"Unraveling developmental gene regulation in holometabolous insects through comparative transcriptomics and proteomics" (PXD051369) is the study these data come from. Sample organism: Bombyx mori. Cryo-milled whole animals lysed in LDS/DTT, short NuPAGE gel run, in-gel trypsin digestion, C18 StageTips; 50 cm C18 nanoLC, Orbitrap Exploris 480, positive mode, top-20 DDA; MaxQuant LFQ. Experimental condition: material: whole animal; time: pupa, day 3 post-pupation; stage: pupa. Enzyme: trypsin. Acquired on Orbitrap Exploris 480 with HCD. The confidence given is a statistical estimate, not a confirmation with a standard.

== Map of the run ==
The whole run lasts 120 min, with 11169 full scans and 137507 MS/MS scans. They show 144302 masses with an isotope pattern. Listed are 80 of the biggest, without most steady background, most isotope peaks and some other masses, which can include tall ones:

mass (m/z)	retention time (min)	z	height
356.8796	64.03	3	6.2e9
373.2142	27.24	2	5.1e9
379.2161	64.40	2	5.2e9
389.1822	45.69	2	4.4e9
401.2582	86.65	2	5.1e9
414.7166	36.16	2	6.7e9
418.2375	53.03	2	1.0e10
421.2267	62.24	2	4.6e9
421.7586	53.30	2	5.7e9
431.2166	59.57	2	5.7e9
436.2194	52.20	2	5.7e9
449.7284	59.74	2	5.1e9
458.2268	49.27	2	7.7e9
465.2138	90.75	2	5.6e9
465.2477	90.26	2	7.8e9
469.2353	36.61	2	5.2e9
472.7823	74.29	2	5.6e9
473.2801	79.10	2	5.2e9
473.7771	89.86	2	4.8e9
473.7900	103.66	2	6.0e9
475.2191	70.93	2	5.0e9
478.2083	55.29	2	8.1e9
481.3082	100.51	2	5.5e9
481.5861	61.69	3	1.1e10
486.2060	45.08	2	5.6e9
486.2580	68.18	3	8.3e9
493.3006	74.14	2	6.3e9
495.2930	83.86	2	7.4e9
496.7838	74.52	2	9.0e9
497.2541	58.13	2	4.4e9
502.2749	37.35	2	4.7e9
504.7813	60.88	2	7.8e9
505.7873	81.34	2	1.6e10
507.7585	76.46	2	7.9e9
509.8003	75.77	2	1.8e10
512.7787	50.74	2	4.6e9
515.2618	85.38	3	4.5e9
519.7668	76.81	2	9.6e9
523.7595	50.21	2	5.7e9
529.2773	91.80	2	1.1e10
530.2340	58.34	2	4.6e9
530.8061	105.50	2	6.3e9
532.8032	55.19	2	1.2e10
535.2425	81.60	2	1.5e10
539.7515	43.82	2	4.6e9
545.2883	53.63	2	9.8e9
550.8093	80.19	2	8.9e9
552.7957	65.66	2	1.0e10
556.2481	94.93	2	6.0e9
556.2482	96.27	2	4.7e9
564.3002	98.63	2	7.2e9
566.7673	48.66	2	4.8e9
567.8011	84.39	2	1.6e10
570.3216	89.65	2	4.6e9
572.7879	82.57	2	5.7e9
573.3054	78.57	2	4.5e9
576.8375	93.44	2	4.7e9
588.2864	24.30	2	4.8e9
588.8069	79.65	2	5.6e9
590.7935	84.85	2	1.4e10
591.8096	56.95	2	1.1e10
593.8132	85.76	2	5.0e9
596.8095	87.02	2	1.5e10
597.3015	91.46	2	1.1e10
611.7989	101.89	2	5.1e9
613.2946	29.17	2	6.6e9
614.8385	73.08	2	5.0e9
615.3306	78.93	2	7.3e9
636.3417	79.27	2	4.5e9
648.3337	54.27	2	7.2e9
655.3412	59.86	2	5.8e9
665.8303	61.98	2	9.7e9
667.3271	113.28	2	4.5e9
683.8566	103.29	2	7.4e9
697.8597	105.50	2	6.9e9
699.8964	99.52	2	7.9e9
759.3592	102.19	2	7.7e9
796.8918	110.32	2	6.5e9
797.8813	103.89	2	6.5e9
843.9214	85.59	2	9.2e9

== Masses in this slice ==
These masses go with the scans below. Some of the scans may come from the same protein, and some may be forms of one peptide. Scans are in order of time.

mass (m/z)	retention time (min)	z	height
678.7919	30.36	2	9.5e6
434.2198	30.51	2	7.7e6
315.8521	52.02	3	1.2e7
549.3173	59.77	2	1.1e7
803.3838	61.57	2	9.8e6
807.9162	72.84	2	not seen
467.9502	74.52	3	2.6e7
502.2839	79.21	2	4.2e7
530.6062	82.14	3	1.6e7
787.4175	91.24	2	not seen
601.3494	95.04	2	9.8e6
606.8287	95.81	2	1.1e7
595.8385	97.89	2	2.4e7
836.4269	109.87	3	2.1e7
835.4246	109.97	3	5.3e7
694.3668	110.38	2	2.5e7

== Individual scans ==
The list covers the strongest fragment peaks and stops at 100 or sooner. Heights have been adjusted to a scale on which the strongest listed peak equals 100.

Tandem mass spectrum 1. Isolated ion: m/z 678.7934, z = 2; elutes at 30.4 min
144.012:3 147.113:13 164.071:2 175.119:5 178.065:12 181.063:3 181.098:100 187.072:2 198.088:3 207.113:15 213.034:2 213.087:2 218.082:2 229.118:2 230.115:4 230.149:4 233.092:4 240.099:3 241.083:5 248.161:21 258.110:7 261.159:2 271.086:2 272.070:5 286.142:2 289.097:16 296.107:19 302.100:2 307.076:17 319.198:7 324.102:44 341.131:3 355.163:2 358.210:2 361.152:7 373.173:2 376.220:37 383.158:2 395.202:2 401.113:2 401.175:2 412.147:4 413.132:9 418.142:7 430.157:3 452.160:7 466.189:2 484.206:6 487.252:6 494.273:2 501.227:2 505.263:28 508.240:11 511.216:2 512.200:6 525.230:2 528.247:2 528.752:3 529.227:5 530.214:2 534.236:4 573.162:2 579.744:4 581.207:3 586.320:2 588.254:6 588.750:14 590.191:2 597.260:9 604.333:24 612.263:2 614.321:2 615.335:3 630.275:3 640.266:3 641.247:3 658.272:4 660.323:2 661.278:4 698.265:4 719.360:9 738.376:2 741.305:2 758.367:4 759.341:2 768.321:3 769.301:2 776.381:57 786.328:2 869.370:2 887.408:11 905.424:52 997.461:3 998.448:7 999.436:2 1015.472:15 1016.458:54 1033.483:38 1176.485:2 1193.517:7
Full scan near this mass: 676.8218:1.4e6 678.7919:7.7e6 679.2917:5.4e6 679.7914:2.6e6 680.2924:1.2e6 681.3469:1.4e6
First choice: YC(cam)QEGDVEGATK
Certainty: 99%
Not ruled out: none
From: Leucine-rich PPR motif-containing protein, mitochondrial (A0A8R2AKA1)
Peak assignments: y8 (776.381); y10-NH3 (1016.458); y9 (905.424); b2 (324.102); y10 (1033.483); y4 (376.220); y5 (505.263); y6 (604.333); y2 (248.161); a2 (296.107); internal C(cam)Q (289.097); y10-H2O (1015.472); y11-NH3++ (588.750); y1 (147.113); y10-H2O++ (508.240); y9-H2O (887.408); y11++ (597.260); y7 (719.360); y11 (1193.517); y3 (319.198); internal C(cam)QE (418.142); internal QE (258.110); b3 (452.160); y11-H2O++ (588.254); y5-H2O (487.252); y2-H2O (230.149); y8-H2O (758.367); internal GAT (230.115); b4 (581.207); internal QEGD (430.157); internal QE-H2O (240.099); internal VE (229.118); y4-H2O (358.210); internal VEG (286.142); internal EGD (302.100); y6-H2O (586.320); y11-NH3 (1176.485); internal EG (187.072)

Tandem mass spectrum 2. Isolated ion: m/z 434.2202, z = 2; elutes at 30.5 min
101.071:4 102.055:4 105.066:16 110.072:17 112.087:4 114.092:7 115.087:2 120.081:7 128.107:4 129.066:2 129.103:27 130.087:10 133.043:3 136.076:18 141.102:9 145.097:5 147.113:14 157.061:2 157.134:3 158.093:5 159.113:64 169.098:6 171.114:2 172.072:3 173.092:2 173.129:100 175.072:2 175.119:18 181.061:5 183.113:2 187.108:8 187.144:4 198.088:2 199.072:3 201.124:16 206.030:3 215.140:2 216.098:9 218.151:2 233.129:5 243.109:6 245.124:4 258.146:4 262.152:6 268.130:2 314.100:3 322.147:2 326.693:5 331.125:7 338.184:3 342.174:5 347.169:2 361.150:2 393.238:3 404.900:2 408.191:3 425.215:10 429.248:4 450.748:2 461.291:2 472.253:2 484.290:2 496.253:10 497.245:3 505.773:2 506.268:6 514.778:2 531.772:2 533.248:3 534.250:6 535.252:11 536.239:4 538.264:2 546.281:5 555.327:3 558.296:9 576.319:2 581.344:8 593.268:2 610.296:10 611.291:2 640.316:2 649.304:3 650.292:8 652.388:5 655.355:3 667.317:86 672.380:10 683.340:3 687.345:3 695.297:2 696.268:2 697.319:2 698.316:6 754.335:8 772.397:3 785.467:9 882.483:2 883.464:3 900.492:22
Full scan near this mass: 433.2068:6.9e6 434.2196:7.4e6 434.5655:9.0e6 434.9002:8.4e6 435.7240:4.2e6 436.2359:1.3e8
First choice: SLGNAYSR
Certainty: 99%
Not ruled out: none
From: Leucine-rich PPR motif-containing protein, mitochondrial (A0A8R2AKA1)
Peak assignments: a2 (173.129); y6 (667.317); y1 (175.119); Imm-Y (136.076); b2 (201.124); y5 (610.296); y4 (496.253); y3 (425.215); y6-NH3 (650.292); internal GNA (243.109); y2 (262.152); y1-NH3 (158.093); y2-NH3 (245.124); Imm-R-NH3 (112.087); b3 (258.146); y3-NH3 (408.191); y6-H2O (649.304); y5-NH3 (593.268); b2-H2O (183.113)
Likely co-fragmented peptide: SVSQDLSRPNAK/3 at m/z 434.57, with y1 (147.113); b2 (187.108); y2 (218.151); y4 (429.248); y6 (672.380); y7 (785.467); y8 (900.492)

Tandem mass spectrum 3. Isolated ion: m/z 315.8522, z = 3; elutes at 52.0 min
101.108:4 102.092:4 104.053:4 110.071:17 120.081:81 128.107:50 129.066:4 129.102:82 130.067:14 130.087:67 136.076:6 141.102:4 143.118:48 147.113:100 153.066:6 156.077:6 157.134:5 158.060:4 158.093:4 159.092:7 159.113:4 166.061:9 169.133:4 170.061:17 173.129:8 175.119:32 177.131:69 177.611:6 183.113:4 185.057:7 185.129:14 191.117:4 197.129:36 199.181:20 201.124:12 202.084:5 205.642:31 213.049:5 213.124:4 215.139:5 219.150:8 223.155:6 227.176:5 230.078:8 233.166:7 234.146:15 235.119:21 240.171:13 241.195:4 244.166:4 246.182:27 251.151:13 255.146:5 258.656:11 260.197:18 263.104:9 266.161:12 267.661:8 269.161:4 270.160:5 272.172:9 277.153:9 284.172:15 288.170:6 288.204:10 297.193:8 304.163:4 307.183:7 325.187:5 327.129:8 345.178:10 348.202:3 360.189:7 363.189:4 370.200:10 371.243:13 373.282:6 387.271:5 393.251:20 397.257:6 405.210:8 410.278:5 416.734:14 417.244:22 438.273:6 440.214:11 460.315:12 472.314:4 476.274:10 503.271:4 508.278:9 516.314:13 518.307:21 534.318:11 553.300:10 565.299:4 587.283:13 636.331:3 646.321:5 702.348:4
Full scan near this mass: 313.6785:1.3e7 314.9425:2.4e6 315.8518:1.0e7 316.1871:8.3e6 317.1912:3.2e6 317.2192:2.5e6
First choice: LLQES(-h2o)FVK
Certainty: 45%
Not ruled out: LLQE(-h2o)SFVK (confidence 40%)
Localization is not certain.
From: Leucine-rich PPR motif-containing protein, mitochondrial (A0A8R2AKA1)
Peak assignments (first sequence): y1 (147.113); y1-H2O (129.102); Imm-F (120.081); y1-NH3 (130.087); y3++ (197.129); y2 (246.182); y3 (393.251); a2 (199.181); y7++ (416.734); internal LQES(-h2o) (440.214); b5 (553.300); internal QES(-h2o) (327.129); y6++ (360.189); b2 (227.176); Imm-K (101.108); y6-NH3 (702.348)

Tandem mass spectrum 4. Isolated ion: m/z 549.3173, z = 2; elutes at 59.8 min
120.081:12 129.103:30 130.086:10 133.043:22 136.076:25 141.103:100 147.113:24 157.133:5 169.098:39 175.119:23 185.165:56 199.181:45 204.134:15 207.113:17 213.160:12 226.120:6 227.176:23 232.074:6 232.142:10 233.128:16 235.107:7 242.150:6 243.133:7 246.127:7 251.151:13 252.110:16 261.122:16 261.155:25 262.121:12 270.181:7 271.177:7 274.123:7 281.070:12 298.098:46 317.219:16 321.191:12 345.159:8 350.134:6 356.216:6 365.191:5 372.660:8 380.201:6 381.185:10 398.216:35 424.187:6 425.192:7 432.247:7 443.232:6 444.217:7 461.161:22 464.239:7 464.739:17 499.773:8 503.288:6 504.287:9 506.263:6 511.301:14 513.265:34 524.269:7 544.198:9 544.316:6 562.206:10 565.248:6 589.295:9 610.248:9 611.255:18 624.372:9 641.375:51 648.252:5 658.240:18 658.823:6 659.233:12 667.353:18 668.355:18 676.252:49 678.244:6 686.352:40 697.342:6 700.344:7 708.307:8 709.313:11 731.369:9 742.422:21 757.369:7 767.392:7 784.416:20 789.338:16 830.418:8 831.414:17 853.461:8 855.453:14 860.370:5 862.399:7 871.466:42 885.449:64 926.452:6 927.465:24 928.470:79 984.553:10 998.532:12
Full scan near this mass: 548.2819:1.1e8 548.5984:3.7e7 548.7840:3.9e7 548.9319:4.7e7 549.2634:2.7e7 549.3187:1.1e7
First choice: ILETPGLQAR
Certainty: 80%
Not ruled out: none
From: Leucine-rich PPR motif-containing protein, mitochondrial (A0A8R2AKA1), if the peptide is right
Peak assignments: y6 (641.375); a2 (199.181); y8 (871.466); y1 (175.119); b2 (227.176); y7 (742.422); y6++ (321.191); y9 (984.553); y8-H2O (853.461); y5 (544.316); b3 (356.216)
Likely co-fragmented peptide: C(cam)HYTNIAC(cam)LLHNK/3 at m/z 548.60, with y1 (147.113); y2 (261.155); b2 (298.098); y3 (398.216); b3 (461.161); y4 (511.301); b4 (562.206); b5 (676.252); y6 (784.416); b6 (789.338); y7 (855.453); b7 (860.370)

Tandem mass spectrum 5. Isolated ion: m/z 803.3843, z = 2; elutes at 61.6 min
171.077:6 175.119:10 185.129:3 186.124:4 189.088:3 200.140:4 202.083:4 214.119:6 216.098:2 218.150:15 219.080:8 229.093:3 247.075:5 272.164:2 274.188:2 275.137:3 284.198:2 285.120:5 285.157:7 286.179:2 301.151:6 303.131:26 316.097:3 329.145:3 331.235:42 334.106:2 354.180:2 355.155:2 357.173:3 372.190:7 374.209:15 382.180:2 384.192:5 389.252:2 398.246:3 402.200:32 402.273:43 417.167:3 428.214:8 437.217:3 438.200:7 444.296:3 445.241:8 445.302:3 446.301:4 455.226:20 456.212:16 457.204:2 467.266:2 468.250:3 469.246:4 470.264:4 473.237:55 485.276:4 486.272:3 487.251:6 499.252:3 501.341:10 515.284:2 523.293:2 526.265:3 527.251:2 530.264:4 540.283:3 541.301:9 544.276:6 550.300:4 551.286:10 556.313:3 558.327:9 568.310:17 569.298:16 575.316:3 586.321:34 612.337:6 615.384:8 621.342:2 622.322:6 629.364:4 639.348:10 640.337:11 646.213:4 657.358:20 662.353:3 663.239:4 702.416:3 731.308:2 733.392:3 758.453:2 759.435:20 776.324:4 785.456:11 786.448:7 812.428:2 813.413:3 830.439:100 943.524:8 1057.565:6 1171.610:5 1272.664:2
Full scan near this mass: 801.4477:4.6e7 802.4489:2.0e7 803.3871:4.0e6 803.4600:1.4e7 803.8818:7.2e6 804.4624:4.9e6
First choice: DMSTNNIPASGETLR
Certainty: 99%
Not ruled out: none
From: Leucine-rich PPR motif-containing protein, mitochondrial (A0A8R2AKA1)
Peak assignments: y8 (830.439); internal STN (303.131); y1 (175.119); y9 (943.524); a2 (219.080); y10 (1057.565); internal STN-H2O (285.120); y11 (1171.610); b2 (247.075); b7 (776.324); b6 (663.239); b6-NH3 (646.213); y6 (662.353); y7 (733.392); y8-NH3 (813.413); b3-H2O (316.097); y5 (575.316); b3 (334.106); internal ASG (216.098); y3 (389.252); y12 (1272.664); y8-H2O (812.428)

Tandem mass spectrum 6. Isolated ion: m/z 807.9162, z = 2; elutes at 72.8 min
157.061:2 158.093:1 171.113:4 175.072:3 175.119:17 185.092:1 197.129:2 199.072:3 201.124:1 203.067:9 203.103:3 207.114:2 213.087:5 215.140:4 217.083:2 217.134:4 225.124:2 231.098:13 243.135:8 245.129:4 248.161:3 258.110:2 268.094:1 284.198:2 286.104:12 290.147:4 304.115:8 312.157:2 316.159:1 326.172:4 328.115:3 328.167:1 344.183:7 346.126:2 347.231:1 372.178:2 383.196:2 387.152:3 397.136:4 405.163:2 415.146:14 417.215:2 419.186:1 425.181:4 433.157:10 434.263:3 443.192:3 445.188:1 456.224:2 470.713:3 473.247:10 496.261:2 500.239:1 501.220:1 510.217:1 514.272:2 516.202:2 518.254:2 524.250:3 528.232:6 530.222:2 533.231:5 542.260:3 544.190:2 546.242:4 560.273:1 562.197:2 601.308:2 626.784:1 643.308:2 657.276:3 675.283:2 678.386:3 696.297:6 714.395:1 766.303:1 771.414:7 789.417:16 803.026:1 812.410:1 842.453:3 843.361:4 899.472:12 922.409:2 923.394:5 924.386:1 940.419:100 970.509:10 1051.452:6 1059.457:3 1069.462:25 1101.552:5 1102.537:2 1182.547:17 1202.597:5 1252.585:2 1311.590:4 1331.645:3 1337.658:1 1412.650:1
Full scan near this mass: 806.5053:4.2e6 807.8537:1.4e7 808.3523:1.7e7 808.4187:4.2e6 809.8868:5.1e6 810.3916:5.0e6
First choice: AVLETMAGAGLQPSNR
Certainty: 99%
Not ruled out: none
From: Leucine-rich PPR motif-containing protein, mitochondrial (A0A8R2AKA1)
Peak assignments: y1 (175.119); y9 (899.472); y4 (473.247); y10 (970.509); y7 (771.414); y12 (1202.597); y11 (1101.552); b2 (171.113); y8 (842.453); y13 (1331.645); y5 (601.308); y4-NH3 (456.224); b3 (284.198); y1-NH3 (158.093); y6 (714.395)
Likely co-fragmented peptide: SDTELEPFYNEDR/2 at m/z 807.85, with b2 (203.067); y2 (290.147); b3 (304.115); y3 (419.186); b4 (433.157); y4 (533.231); b5 (546.242); b6 (675.283); y5 (696.297); y6 (843.361); y7 (940.419); y8 (1069.462); y9 (1182.547); y10 (1311.590)

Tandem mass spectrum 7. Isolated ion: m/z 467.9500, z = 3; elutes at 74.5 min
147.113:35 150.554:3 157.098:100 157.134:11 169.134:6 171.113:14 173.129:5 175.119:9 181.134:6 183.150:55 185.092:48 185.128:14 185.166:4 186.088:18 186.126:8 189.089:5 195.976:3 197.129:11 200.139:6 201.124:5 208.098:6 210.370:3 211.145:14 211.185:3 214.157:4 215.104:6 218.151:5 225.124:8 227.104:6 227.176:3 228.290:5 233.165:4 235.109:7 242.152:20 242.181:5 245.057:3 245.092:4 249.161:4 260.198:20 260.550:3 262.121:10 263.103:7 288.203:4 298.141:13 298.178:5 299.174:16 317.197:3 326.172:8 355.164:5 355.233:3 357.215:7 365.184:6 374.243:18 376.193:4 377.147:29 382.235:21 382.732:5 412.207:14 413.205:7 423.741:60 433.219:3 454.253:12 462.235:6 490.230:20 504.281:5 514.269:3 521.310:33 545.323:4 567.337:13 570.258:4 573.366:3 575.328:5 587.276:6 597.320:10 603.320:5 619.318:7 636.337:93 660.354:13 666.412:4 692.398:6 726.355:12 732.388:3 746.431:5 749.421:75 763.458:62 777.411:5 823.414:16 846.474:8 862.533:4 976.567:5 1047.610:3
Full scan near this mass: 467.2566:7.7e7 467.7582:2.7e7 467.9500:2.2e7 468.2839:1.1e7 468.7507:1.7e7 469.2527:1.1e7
First choice: LQIANVPVIHAAR
Certainty: 90%
Not ruled out: none
From: Leucine-rich PPR motif-containing protein, mitochondrial (A0A8R2AKA1)
Peak assignments: y7 (763.458); y7++ (382.235); b2 (242.152); y5 (567.337); y4 (454.253); y1 (175.119); b2-NH3 (225.124); y9 (976.567); y7-NH3 (746.431); y6 (666.412); y8 (862.533); a2 (214.157); b3 (355.233); y10 (1047.610); y3 (317.197)
Likely co-fragmented peptide: SPIDFNLK/2 at m/z 467.26, with y1 (147.113); b2 (185.092); y2 (260.198); b3 (298.178); y3 (374.243); b4 (413.205); y4 (521.310); y5 (636.337); y6 (749.421); y7 (846.474)

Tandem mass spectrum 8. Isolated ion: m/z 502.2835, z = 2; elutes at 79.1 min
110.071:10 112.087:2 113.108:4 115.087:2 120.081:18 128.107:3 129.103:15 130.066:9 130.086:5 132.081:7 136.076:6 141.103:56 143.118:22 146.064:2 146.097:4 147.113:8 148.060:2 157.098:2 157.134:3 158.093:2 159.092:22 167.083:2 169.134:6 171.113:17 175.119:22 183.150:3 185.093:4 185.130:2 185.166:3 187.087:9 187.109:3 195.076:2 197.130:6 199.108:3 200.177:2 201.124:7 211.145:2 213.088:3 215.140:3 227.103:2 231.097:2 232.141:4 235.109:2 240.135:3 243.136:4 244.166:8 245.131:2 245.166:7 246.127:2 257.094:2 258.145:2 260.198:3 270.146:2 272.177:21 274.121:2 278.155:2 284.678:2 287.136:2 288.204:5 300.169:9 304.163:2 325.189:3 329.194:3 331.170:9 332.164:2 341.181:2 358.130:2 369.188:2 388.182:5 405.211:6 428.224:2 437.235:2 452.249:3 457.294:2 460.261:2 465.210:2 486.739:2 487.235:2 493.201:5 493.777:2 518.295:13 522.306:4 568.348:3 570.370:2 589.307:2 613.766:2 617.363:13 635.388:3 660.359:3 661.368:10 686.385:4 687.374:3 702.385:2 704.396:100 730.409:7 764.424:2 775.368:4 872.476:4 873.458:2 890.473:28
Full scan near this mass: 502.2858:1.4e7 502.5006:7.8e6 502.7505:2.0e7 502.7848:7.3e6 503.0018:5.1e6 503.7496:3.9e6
First choice: IWSVLTER
Certainty: 99%
Not ruled out: none
From: Leucine-rich PPR motif-containing protein, mitochondrial (A0A8R2AKA1)
Peak assignments: y6 (704.396); y7 (890.473); Imm-W (159.092); y1 (175.119); a2 (272.177); y4 (518.295); y5 (617.363); b2 (300.169); y3 (405.211); y3-NH3 (388.182); y6-H2O (686.385); y6-NH3 (687.374); y1-NH3 (158.093); Imm-R-NH3 (112.087); y2 (304.163); y2-NH3 (287.136)

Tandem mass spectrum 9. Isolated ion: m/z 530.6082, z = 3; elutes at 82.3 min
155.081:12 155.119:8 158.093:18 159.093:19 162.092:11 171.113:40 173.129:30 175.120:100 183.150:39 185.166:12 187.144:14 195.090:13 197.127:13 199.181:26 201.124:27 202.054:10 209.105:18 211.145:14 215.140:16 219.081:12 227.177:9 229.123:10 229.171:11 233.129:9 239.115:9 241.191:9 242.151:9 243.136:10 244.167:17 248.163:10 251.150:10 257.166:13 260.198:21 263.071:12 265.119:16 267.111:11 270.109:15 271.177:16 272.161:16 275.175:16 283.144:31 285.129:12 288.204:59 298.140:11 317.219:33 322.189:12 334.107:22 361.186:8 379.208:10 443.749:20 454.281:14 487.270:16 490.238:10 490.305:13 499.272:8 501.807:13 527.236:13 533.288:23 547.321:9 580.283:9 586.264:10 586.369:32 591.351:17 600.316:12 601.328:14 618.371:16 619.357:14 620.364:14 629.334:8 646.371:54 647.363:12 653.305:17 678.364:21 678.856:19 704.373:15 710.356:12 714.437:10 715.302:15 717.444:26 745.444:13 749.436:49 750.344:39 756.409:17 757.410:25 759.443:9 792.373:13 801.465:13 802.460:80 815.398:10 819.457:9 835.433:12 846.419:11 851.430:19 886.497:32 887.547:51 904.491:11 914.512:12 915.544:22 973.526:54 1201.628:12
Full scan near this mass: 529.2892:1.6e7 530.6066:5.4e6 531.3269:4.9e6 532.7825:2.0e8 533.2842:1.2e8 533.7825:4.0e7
First choice: GIAM(ox)DISHYNALLR
Certainty: 99%
Not ruled out: none
From: Leucine-rich PPR motif-containing protein, mitochondrial (A0A8R2AKA1)
Peak assignments: y1 (175.120); y2 (288.204); y8 (973.526); y6 (749.436); b2 (171.113); y7 (886.497); y5 (586.369); internal AM(ox)D (334.107); y7++ (443.749); y1-NH3 (158.093); y2-NH3 (271.177); y8++ (487.270); y10++ (601.328); y10 (1201.628); y12++ (710.356); b11-H2O++ (586.264); b3 (242.151)

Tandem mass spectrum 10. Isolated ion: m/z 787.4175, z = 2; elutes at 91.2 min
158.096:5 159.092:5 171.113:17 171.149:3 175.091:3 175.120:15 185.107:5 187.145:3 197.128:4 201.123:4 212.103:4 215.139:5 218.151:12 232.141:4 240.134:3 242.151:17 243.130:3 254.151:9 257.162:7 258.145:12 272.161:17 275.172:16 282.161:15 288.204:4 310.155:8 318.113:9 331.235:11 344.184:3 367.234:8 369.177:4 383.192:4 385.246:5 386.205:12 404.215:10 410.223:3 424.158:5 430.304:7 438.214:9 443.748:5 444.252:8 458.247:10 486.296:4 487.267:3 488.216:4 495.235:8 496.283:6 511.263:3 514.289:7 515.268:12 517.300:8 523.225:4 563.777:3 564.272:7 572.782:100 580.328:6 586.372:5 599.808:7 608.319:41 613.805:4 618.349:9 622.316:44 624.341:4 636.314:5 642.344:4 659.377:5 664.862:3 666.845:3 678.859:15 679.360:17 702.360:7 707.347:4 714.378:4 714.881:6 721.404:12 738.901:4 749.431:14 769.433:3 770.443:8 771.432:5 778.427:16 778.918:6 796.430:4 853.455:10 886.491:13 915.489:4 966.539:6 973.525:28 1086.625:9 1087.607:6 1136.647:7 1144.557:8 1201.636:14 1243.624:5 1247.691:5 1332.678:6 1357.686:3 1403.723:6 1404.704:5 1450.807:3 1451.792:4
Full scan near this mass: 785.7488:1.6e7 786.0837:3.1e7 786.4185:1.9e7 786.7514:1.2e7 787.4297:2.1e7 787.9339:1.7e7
Compared with scan 9, the neutral mass is about 15.98 Da lighter. Recurring here: scan 9's y2, y5, y6, y7, y7++, y8, y8++ and y10. Moved by the same mass, divided by the ion's charge: that scan's y12++ to 702.360.
First choice: GIAMDISHYNALLR
Certainty: 90%
Not ruled out: none
From: Leucine-rich PPR motif-containing protein, mitochondrial (A0A8R2AKA1)
Peak assignments: y8 (973.525); b3 (242.151); b2 (171.113); y1 (175.120); y10 (1201.636); y6 (749.431); y7 (886.491); y12++ (702.360); y11 (1332.678); y12 (1403.723); y5 (586.372); y7++ (443.748); y2 (288.204); b5 (488.216); y11++ (666.845); y8++ (487.267)

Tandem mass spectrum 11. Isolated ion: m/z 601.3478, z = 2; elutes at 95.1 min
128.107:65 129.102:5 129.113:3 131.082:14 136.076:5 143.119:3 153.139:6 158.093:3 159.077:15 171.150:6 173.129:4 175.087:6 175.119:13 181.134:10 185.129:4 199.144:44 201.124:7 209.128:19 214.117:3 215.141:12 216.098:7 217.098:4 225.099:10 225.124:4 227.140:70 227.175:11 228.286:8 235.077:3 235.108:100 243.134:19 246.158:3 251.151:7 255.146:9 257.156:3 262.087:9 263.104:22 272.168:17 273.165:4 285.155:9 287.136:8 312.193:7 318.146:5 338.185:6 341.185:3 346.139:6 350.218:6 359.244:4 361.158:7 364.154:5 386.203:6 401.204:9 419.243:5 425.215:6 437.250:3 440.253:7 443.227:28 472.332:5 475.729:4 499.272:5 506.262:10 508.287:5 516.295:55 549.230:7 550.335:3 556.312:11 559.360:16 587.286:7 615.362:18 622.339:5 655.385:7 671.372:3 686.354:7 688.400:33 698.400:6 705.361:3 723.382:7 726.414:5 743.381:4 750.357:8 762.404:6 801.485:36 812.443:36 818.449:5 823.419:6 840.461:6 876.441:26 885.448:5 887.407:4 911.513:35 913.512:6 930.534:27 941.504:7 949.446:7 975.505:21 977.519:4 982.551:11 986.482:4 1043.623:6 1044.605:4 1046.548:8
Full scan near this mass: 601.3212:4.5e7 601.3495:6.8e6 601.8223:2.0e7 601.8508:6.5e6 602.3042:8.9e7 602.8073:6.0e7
First choice: SALEIESIIAR
Certainty: 90%
Not ruled out: none
From: Leucine-rich PPR motif-containing protein, mitochondrial (A0A8R2AKA1)
Peak assignments: y7 (801.485); y6 (688.400); y8 (930.534); y5 (559.360); b2 (159.077); a2 (131.082); y1 (175.119); b4 (401.204); y8-NH3 (913.512); y9 (1043.623); y4 (472.332); y3 (359.244); Imm-R (129.113); y1-NH3 (158.093); y6-NH3 (671.372); y2 (246.158)

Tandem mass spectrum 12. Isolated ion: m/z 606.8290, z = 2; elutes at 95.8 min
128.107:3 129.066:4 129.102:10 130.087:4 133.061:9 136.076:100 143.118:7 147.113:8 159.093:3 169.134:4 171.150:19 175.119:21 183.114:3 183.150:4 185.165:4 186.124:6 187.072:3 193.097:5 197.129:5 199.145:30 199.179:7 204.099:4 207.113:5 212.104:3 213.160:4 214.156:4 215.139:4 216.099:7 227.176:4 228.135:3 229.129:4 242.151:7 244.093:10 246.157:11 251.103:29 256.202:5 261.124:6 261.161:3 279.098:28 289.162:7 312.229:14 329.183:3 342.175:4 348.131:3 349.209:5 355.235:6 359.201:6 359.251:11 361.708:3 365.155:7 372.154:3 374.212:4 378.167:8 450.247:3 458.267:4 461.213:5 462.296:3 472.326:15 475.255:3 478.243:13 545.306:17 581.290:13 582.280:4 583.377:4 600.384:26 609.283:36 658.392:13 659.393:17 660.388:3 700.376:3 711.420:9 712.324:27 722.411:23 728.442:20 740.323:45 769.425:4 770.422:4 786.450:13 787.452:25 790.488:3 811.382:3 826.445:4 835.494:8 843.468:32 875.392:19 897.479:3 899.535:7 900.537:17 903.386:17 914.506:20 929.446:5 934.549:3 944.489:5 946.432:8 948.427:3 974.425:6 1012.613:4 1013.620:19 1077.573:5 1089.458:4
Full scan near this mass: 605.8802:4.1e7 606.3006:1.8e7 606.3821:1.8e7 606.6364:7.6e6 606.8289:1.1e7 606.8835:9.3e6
First choice: DYVIPYLTTK
Certainty: 99%
Not ruled out: none
From: Leucine-rich PPR motif-containing protein, mitochondrial (A0A8R2AKA1)
Peak assignments: Imm-Y (136.076); a2 (251.103); b2 (279.098); y6 (722.411); y1-H2O (129.102); b3 (378.167); y1 (147.113); y7 (835.494); y3 (349.209); y1-NH3 (130.087); internal PYLT (475.255); y4 (462.296); y6++ (361.708)
Likely co-fragmented peptide: VVLLQISVPSR/2 at m/z 605.88, with y1 (175.119); b2 (199.145); b3 (312.229); y5 (545.306); y6 (658.392); y7 (786.450); y8 (899.535); y9 (1012.613)

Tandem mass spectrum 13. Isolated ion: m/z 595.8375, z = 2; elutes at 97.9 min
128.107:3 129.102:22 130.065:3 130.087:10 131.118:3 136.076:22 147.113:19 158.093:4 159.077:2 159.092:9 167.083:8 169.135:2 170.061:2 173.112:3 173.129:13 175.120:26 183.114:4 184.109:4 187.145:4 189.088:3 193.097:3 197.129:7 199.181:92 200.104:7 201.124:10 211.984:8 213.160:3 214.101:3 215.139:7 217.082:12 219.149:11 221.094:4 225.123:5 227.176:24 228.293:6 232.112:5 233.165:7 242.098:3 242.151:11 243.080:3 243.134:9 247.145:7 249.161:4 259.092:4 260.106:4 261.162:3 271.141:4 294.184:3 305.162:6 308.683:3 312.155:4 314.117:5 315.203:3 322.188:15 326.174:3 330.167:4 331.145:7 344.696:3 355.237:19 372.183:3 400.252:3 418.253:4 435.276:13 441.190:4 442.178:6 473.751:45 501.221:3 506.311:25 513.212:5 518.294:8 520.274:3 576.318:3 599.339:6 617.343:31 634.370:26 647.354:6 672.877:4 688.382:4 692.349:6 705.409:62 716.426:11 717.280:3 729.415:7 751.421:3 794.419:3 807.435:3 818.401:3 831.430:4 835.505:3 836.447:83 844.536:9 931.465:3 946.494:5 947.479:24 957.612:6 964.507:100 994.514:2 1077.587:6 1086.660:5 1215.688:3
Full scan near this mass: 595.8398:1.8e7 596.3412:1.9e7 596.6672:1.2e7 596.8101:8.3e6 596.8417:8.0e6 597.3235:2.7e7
First choice: LIQMAQALFR
Certainty: 99%
Not ruled out: none
From: Leucine-rich PPR motif-containing protein, mitochondrial (A0A8R2AKA1)
Peak assignments: y8 (964.507); a2 (199.181); y7 (836.447); y6 (705.409); y5-NH3 (617.343); y1 (175.120); y5 (634.370); y4 (506.311); b2 (227.176); y8-NH3 (947.479); b3 (355.237); y2 (322.188); y3 (435.276); internal IQ (242.151); internal AQ (200.104); internal LF-CO (233.165); internal QMA (331.145); y9 (1077.587); y2-NH3 (305.162); internal QM-CO (232.112); internal QM (260.106); internal AQA (271.141); y6-NH3 (688.382); y1-NH3 (158.093); internal LF (261.162); y6-NH3++ (344.696)
Likely co-fragmented peptide: ISELEEELKVVGNSLK/3 at m/z 596.33, with y1 (147.113); b2 (201.124); b3 (330.167); y5 (518.294); y9 (957.612); y10 (1086.660)

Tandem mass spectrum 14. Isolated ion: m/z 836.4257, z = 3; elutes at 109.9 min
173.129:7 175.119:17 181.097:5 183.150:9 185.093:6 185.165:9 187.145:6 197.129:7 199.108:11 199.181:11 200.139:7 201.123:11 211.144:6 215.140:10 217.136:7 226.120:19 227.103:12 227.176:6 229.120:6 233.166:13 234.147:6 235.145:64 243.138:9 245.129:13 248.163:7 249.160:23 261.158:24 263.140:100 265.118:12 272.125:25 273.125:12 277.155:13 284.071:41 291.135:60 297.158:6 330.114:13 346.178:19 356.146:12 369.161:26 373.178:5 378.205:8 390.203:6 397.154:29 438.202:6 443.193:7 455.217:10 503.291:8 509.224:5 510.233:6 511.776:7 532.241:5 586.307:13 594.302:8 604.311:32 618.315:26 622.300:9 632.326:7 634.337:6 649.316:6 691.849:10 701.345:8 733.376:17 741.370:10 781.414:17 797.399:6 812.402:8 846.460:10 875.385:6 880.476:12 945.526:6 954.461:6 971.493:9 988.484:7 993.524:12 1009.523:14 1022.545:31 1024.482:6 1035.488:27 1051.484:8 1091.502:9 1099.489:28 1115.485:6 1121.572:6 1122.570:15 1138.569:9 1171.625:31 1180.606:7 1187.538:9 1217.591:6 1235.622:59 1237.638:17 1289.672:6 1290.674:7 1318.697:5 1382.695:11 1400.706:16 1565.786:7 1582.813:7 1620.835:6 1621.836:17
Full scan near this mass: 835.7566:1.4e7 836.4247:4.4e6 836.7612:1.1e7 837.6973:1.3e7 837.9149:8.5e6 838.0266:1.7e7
First choice: VYIENQHPFSPAQFLTELENK as its M+3 isotope
Certainty: 98%
Not ruled out: none
From: Leucine-rich PPR motif-containing protein, mitochondrial (A0A8R2AKA1)
Peak assignments: b2 (263.140); a2 (235.145); y2 (261.158); y6 (733.376); y14 13C (1621.836); b19++ (1122.570); b2-H2O (245.129); y8 (993.524); y7 (846.460); y4-H2O++ (243.138); y4 (503.291); y5 (632.326); y11 13C (1290.674); y11 (1289.672); y9 (1121.572); internal PAQ (297.158); y14 (1620.835); y3 (390.203); y3-NH3 (373.178)

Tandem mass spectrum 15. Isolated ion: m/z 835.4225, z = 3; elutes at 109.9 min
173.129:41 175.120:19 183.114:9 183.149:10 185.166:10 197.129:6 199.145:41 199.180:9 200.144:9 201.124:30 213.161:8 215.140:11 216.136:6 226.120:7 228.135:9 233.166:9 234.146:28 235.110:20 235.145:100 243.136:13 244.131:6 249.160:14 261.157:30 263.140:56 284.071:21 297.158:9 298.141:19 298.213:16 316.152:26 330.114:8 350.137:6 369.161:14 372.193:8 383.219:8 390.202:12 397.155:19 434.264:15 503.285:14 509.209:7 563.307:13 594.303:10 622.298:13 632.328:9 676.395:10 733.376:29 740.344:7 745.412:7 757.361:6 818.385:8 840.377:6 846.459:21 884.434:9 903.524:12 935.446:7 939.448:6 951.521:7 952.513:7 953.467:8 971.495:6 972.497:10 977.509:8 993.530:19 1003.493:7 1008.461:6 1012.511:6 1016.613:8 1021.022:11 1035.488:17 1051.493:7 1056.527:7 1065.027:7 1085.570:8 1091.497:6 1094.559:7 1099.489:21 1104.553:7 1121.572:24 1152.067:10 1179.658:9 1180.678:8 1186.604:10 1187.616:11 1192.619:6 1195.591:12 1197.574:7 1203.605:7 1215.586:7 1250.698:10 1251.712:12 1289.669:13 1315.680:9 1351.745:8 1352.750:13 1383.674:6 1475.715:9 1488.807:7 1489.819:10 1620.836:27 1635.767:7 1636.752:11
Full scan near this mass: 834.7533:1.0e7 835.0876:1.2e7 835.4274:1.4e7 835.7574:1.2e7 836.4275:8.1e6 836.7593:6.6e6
First choice: VYIENQHPFSPAQFLTELENK
Certainty: 99%
Not ruled out: none
From: Leucine-rich PPR motif-containing protein, mitochondrial (A0A8R2AKA1)
Peak assignments: a2 (235.145); b2 (263.140); y2 (261.157); y6 (733.376); y14 (1620.836); y7 (846.459); y8 (993.530); y4 (503.285); y4-H2O++ (243.136); y11 (1289.669); y3 (390.202); internal PAQ (297.158); y5 (632.328); b7 (884.434); y3-H2O (372.193); internal ENQH (509.209); b10-H2O (1197.574); y9-NH3 (1104.553); b10 (1215.586); y18++ (1065.027); y2-NH3 (244.131); y10 (1192.619); b12 (1383.674)
Likely co-fragmented peptide: LSDFSTAYEHTAYINLLESISK/3 at m/z 834.75, with b2 (201.124); y2 (234.146); b3 (316.152); y4 (434.264); y5 (563.307); y6 (676.395); y8 (903.524); y11 (1250.698); y12 (1351.745); y13 (1488.807)

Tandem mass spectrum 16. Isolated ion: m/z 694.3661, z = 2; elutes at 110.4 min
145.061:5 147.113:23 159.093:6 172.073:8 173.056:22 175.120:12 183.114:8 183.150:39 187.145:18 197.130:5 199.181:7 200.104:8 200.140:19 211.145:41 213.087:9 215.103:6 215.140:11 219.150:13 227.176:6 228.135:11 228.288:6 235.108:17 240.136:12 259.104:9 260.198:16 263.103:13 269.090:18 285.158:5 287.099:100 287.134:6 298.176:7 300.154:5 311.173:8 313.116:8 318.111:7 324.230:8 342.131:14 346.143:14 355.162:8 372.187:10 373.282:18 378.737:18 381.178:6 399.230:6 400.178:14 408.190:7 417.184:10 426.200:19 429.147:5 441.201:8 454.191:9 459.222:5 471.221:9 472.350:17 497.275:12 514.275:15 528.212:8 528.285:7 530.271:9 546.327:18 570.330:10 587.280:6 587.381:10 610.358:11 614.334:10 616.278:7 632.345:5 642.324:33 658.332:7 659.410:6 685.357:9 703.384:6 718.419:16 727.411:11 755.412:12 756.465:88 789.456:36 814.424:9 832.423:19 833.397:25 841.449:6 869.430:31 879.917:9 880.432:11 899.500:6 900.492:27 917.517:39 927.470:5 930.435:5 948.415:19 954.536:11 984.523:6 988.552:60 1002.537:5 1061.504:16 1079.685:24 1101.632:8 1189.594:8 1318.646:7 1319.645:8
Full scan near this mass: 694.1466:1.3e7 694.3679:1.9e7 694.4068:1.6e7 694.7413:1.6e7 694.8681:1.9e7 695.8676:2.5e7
First choice: DGNLAQAMDVLLK
Certainty: 99%
Not ruled out: none
From: Leucine-rich PPR motif-containing protein, mitochondrial (A0A8R2AKA1)
Peak assignments: b3 (287.099); y9 (988.552); y8 (917.517); y7 (789.456); y8-NH3 (900.492); y1 (147.113); b2 (173.056); y3 (373.282); b3-H2O (269.090); y4 (472.350); y6 (718.419); y2 (260.198); internal MDV (346.143); internal AMDV (417.184); y5 (587.381); p-H2O++ (685.357); b5-NH3 (454.191); b5 (471.221); a3 (259.104); y10 (1101.632); internal AMD (318.111); y8-H2O (899.500); internal GNL (285.158); a2 (145.061)

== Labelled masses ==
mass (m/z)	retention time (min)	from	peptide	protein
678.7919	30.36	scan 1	YC(cam)QEGDVEGATK	Leucine-rich PPR motif-containing protein, mitochondrial (A0A8R2AKA1)
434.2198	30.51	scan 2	SLGNAYSR	Leucine-rich PPR motif-containing protein, mitochondrial (A0A8R2AKA1)
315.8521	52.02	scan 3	LLQES(-h2o)FVK (site uncertain)	Leucine-rich PPR motif-containing protein, mitochondrial (A0A8R2AKA1)
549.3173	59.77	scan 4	ILETPGLQAR (uncertain)	Leucine-rich PPR motif-containing protein, mitochondrial (A0A8R2AKA1), if the peptide is right
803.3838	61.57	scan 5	DMSTNNIPASGETLR	Leucine-rich PPR motif-containing protein, mitochondrial (A0A8R2AKA1)
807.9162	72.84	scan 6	AVLETMAGAGLQPSNR	Leucine-rich PPR motif-containing protein, mitochondrial (A0A8R2AKA1)
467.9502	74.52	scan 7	LQIANVPVIHAAR	Leucine-rich PPR motif-containing protein, mitochondrial (A0A8R2AKA1)
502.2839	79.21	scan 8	IWSVLTER	Leucine-rich PPR motif-containing protein, mitochondrial (A0A8R2AKA1)
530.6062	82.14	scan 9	GIAM(ox)DISHYNALLR	Leucine-rich PPR motif-containing protein, mitochondrial (A0A8R2AKA1)
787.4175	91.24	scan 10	GIAMDISHYNALLR	Leucine-rich PPR motif-containing protein, mitochondrial (A0A8R2AKA1)
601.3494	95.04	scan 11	SALEIESIIAR	Leucine-rich PPR motif-containing protein, mitochondrial (A0A8R2AKA1)
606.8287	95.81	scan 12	DYVIPYLTTK	Leucine-rich PPR motif-containing protein, mitochondrial (A0A8R2AKA1)
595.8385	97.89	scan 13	LIQMAQALFR	Leucine-rich PPR motif-containing protein, mitochondrial (A0A8R2AKA1)
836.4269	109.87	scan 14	VYIENQHPFSPAQFLTELENK as its M+3 isotope	Leucine-rich PPR motif-containing protein, mitochondrial (A0A8R2AKA1)
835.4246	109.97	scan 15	VYIENQHPFSPAQFLTELENK	Leucine-rich PPR motif-containing protein, mitochondrial (A0A8R2AKA1)
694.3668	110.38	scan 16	DGNLAQAMDVLLK	Leucine-rich PPR motif-containing protein, mitochondrial (A0A8R2AKA1)

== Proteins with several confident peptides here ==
- Scans 1, 2, 3, 5, 6, 7, 8, 9, 10, 11, 12, 13, 14, 15 and 16: 13 peptides of Leucine-rich PPR motif-containing protein, mitochondrial (A0A8R2AKA1). These scans cover residues 126-168, 184-195, 230-245, 442-466, 476-488, 651-661, 745-754, 1048-1060, 1217-1224 and 1247-1254 of its 1309 residues. Scan 4 may belong here too.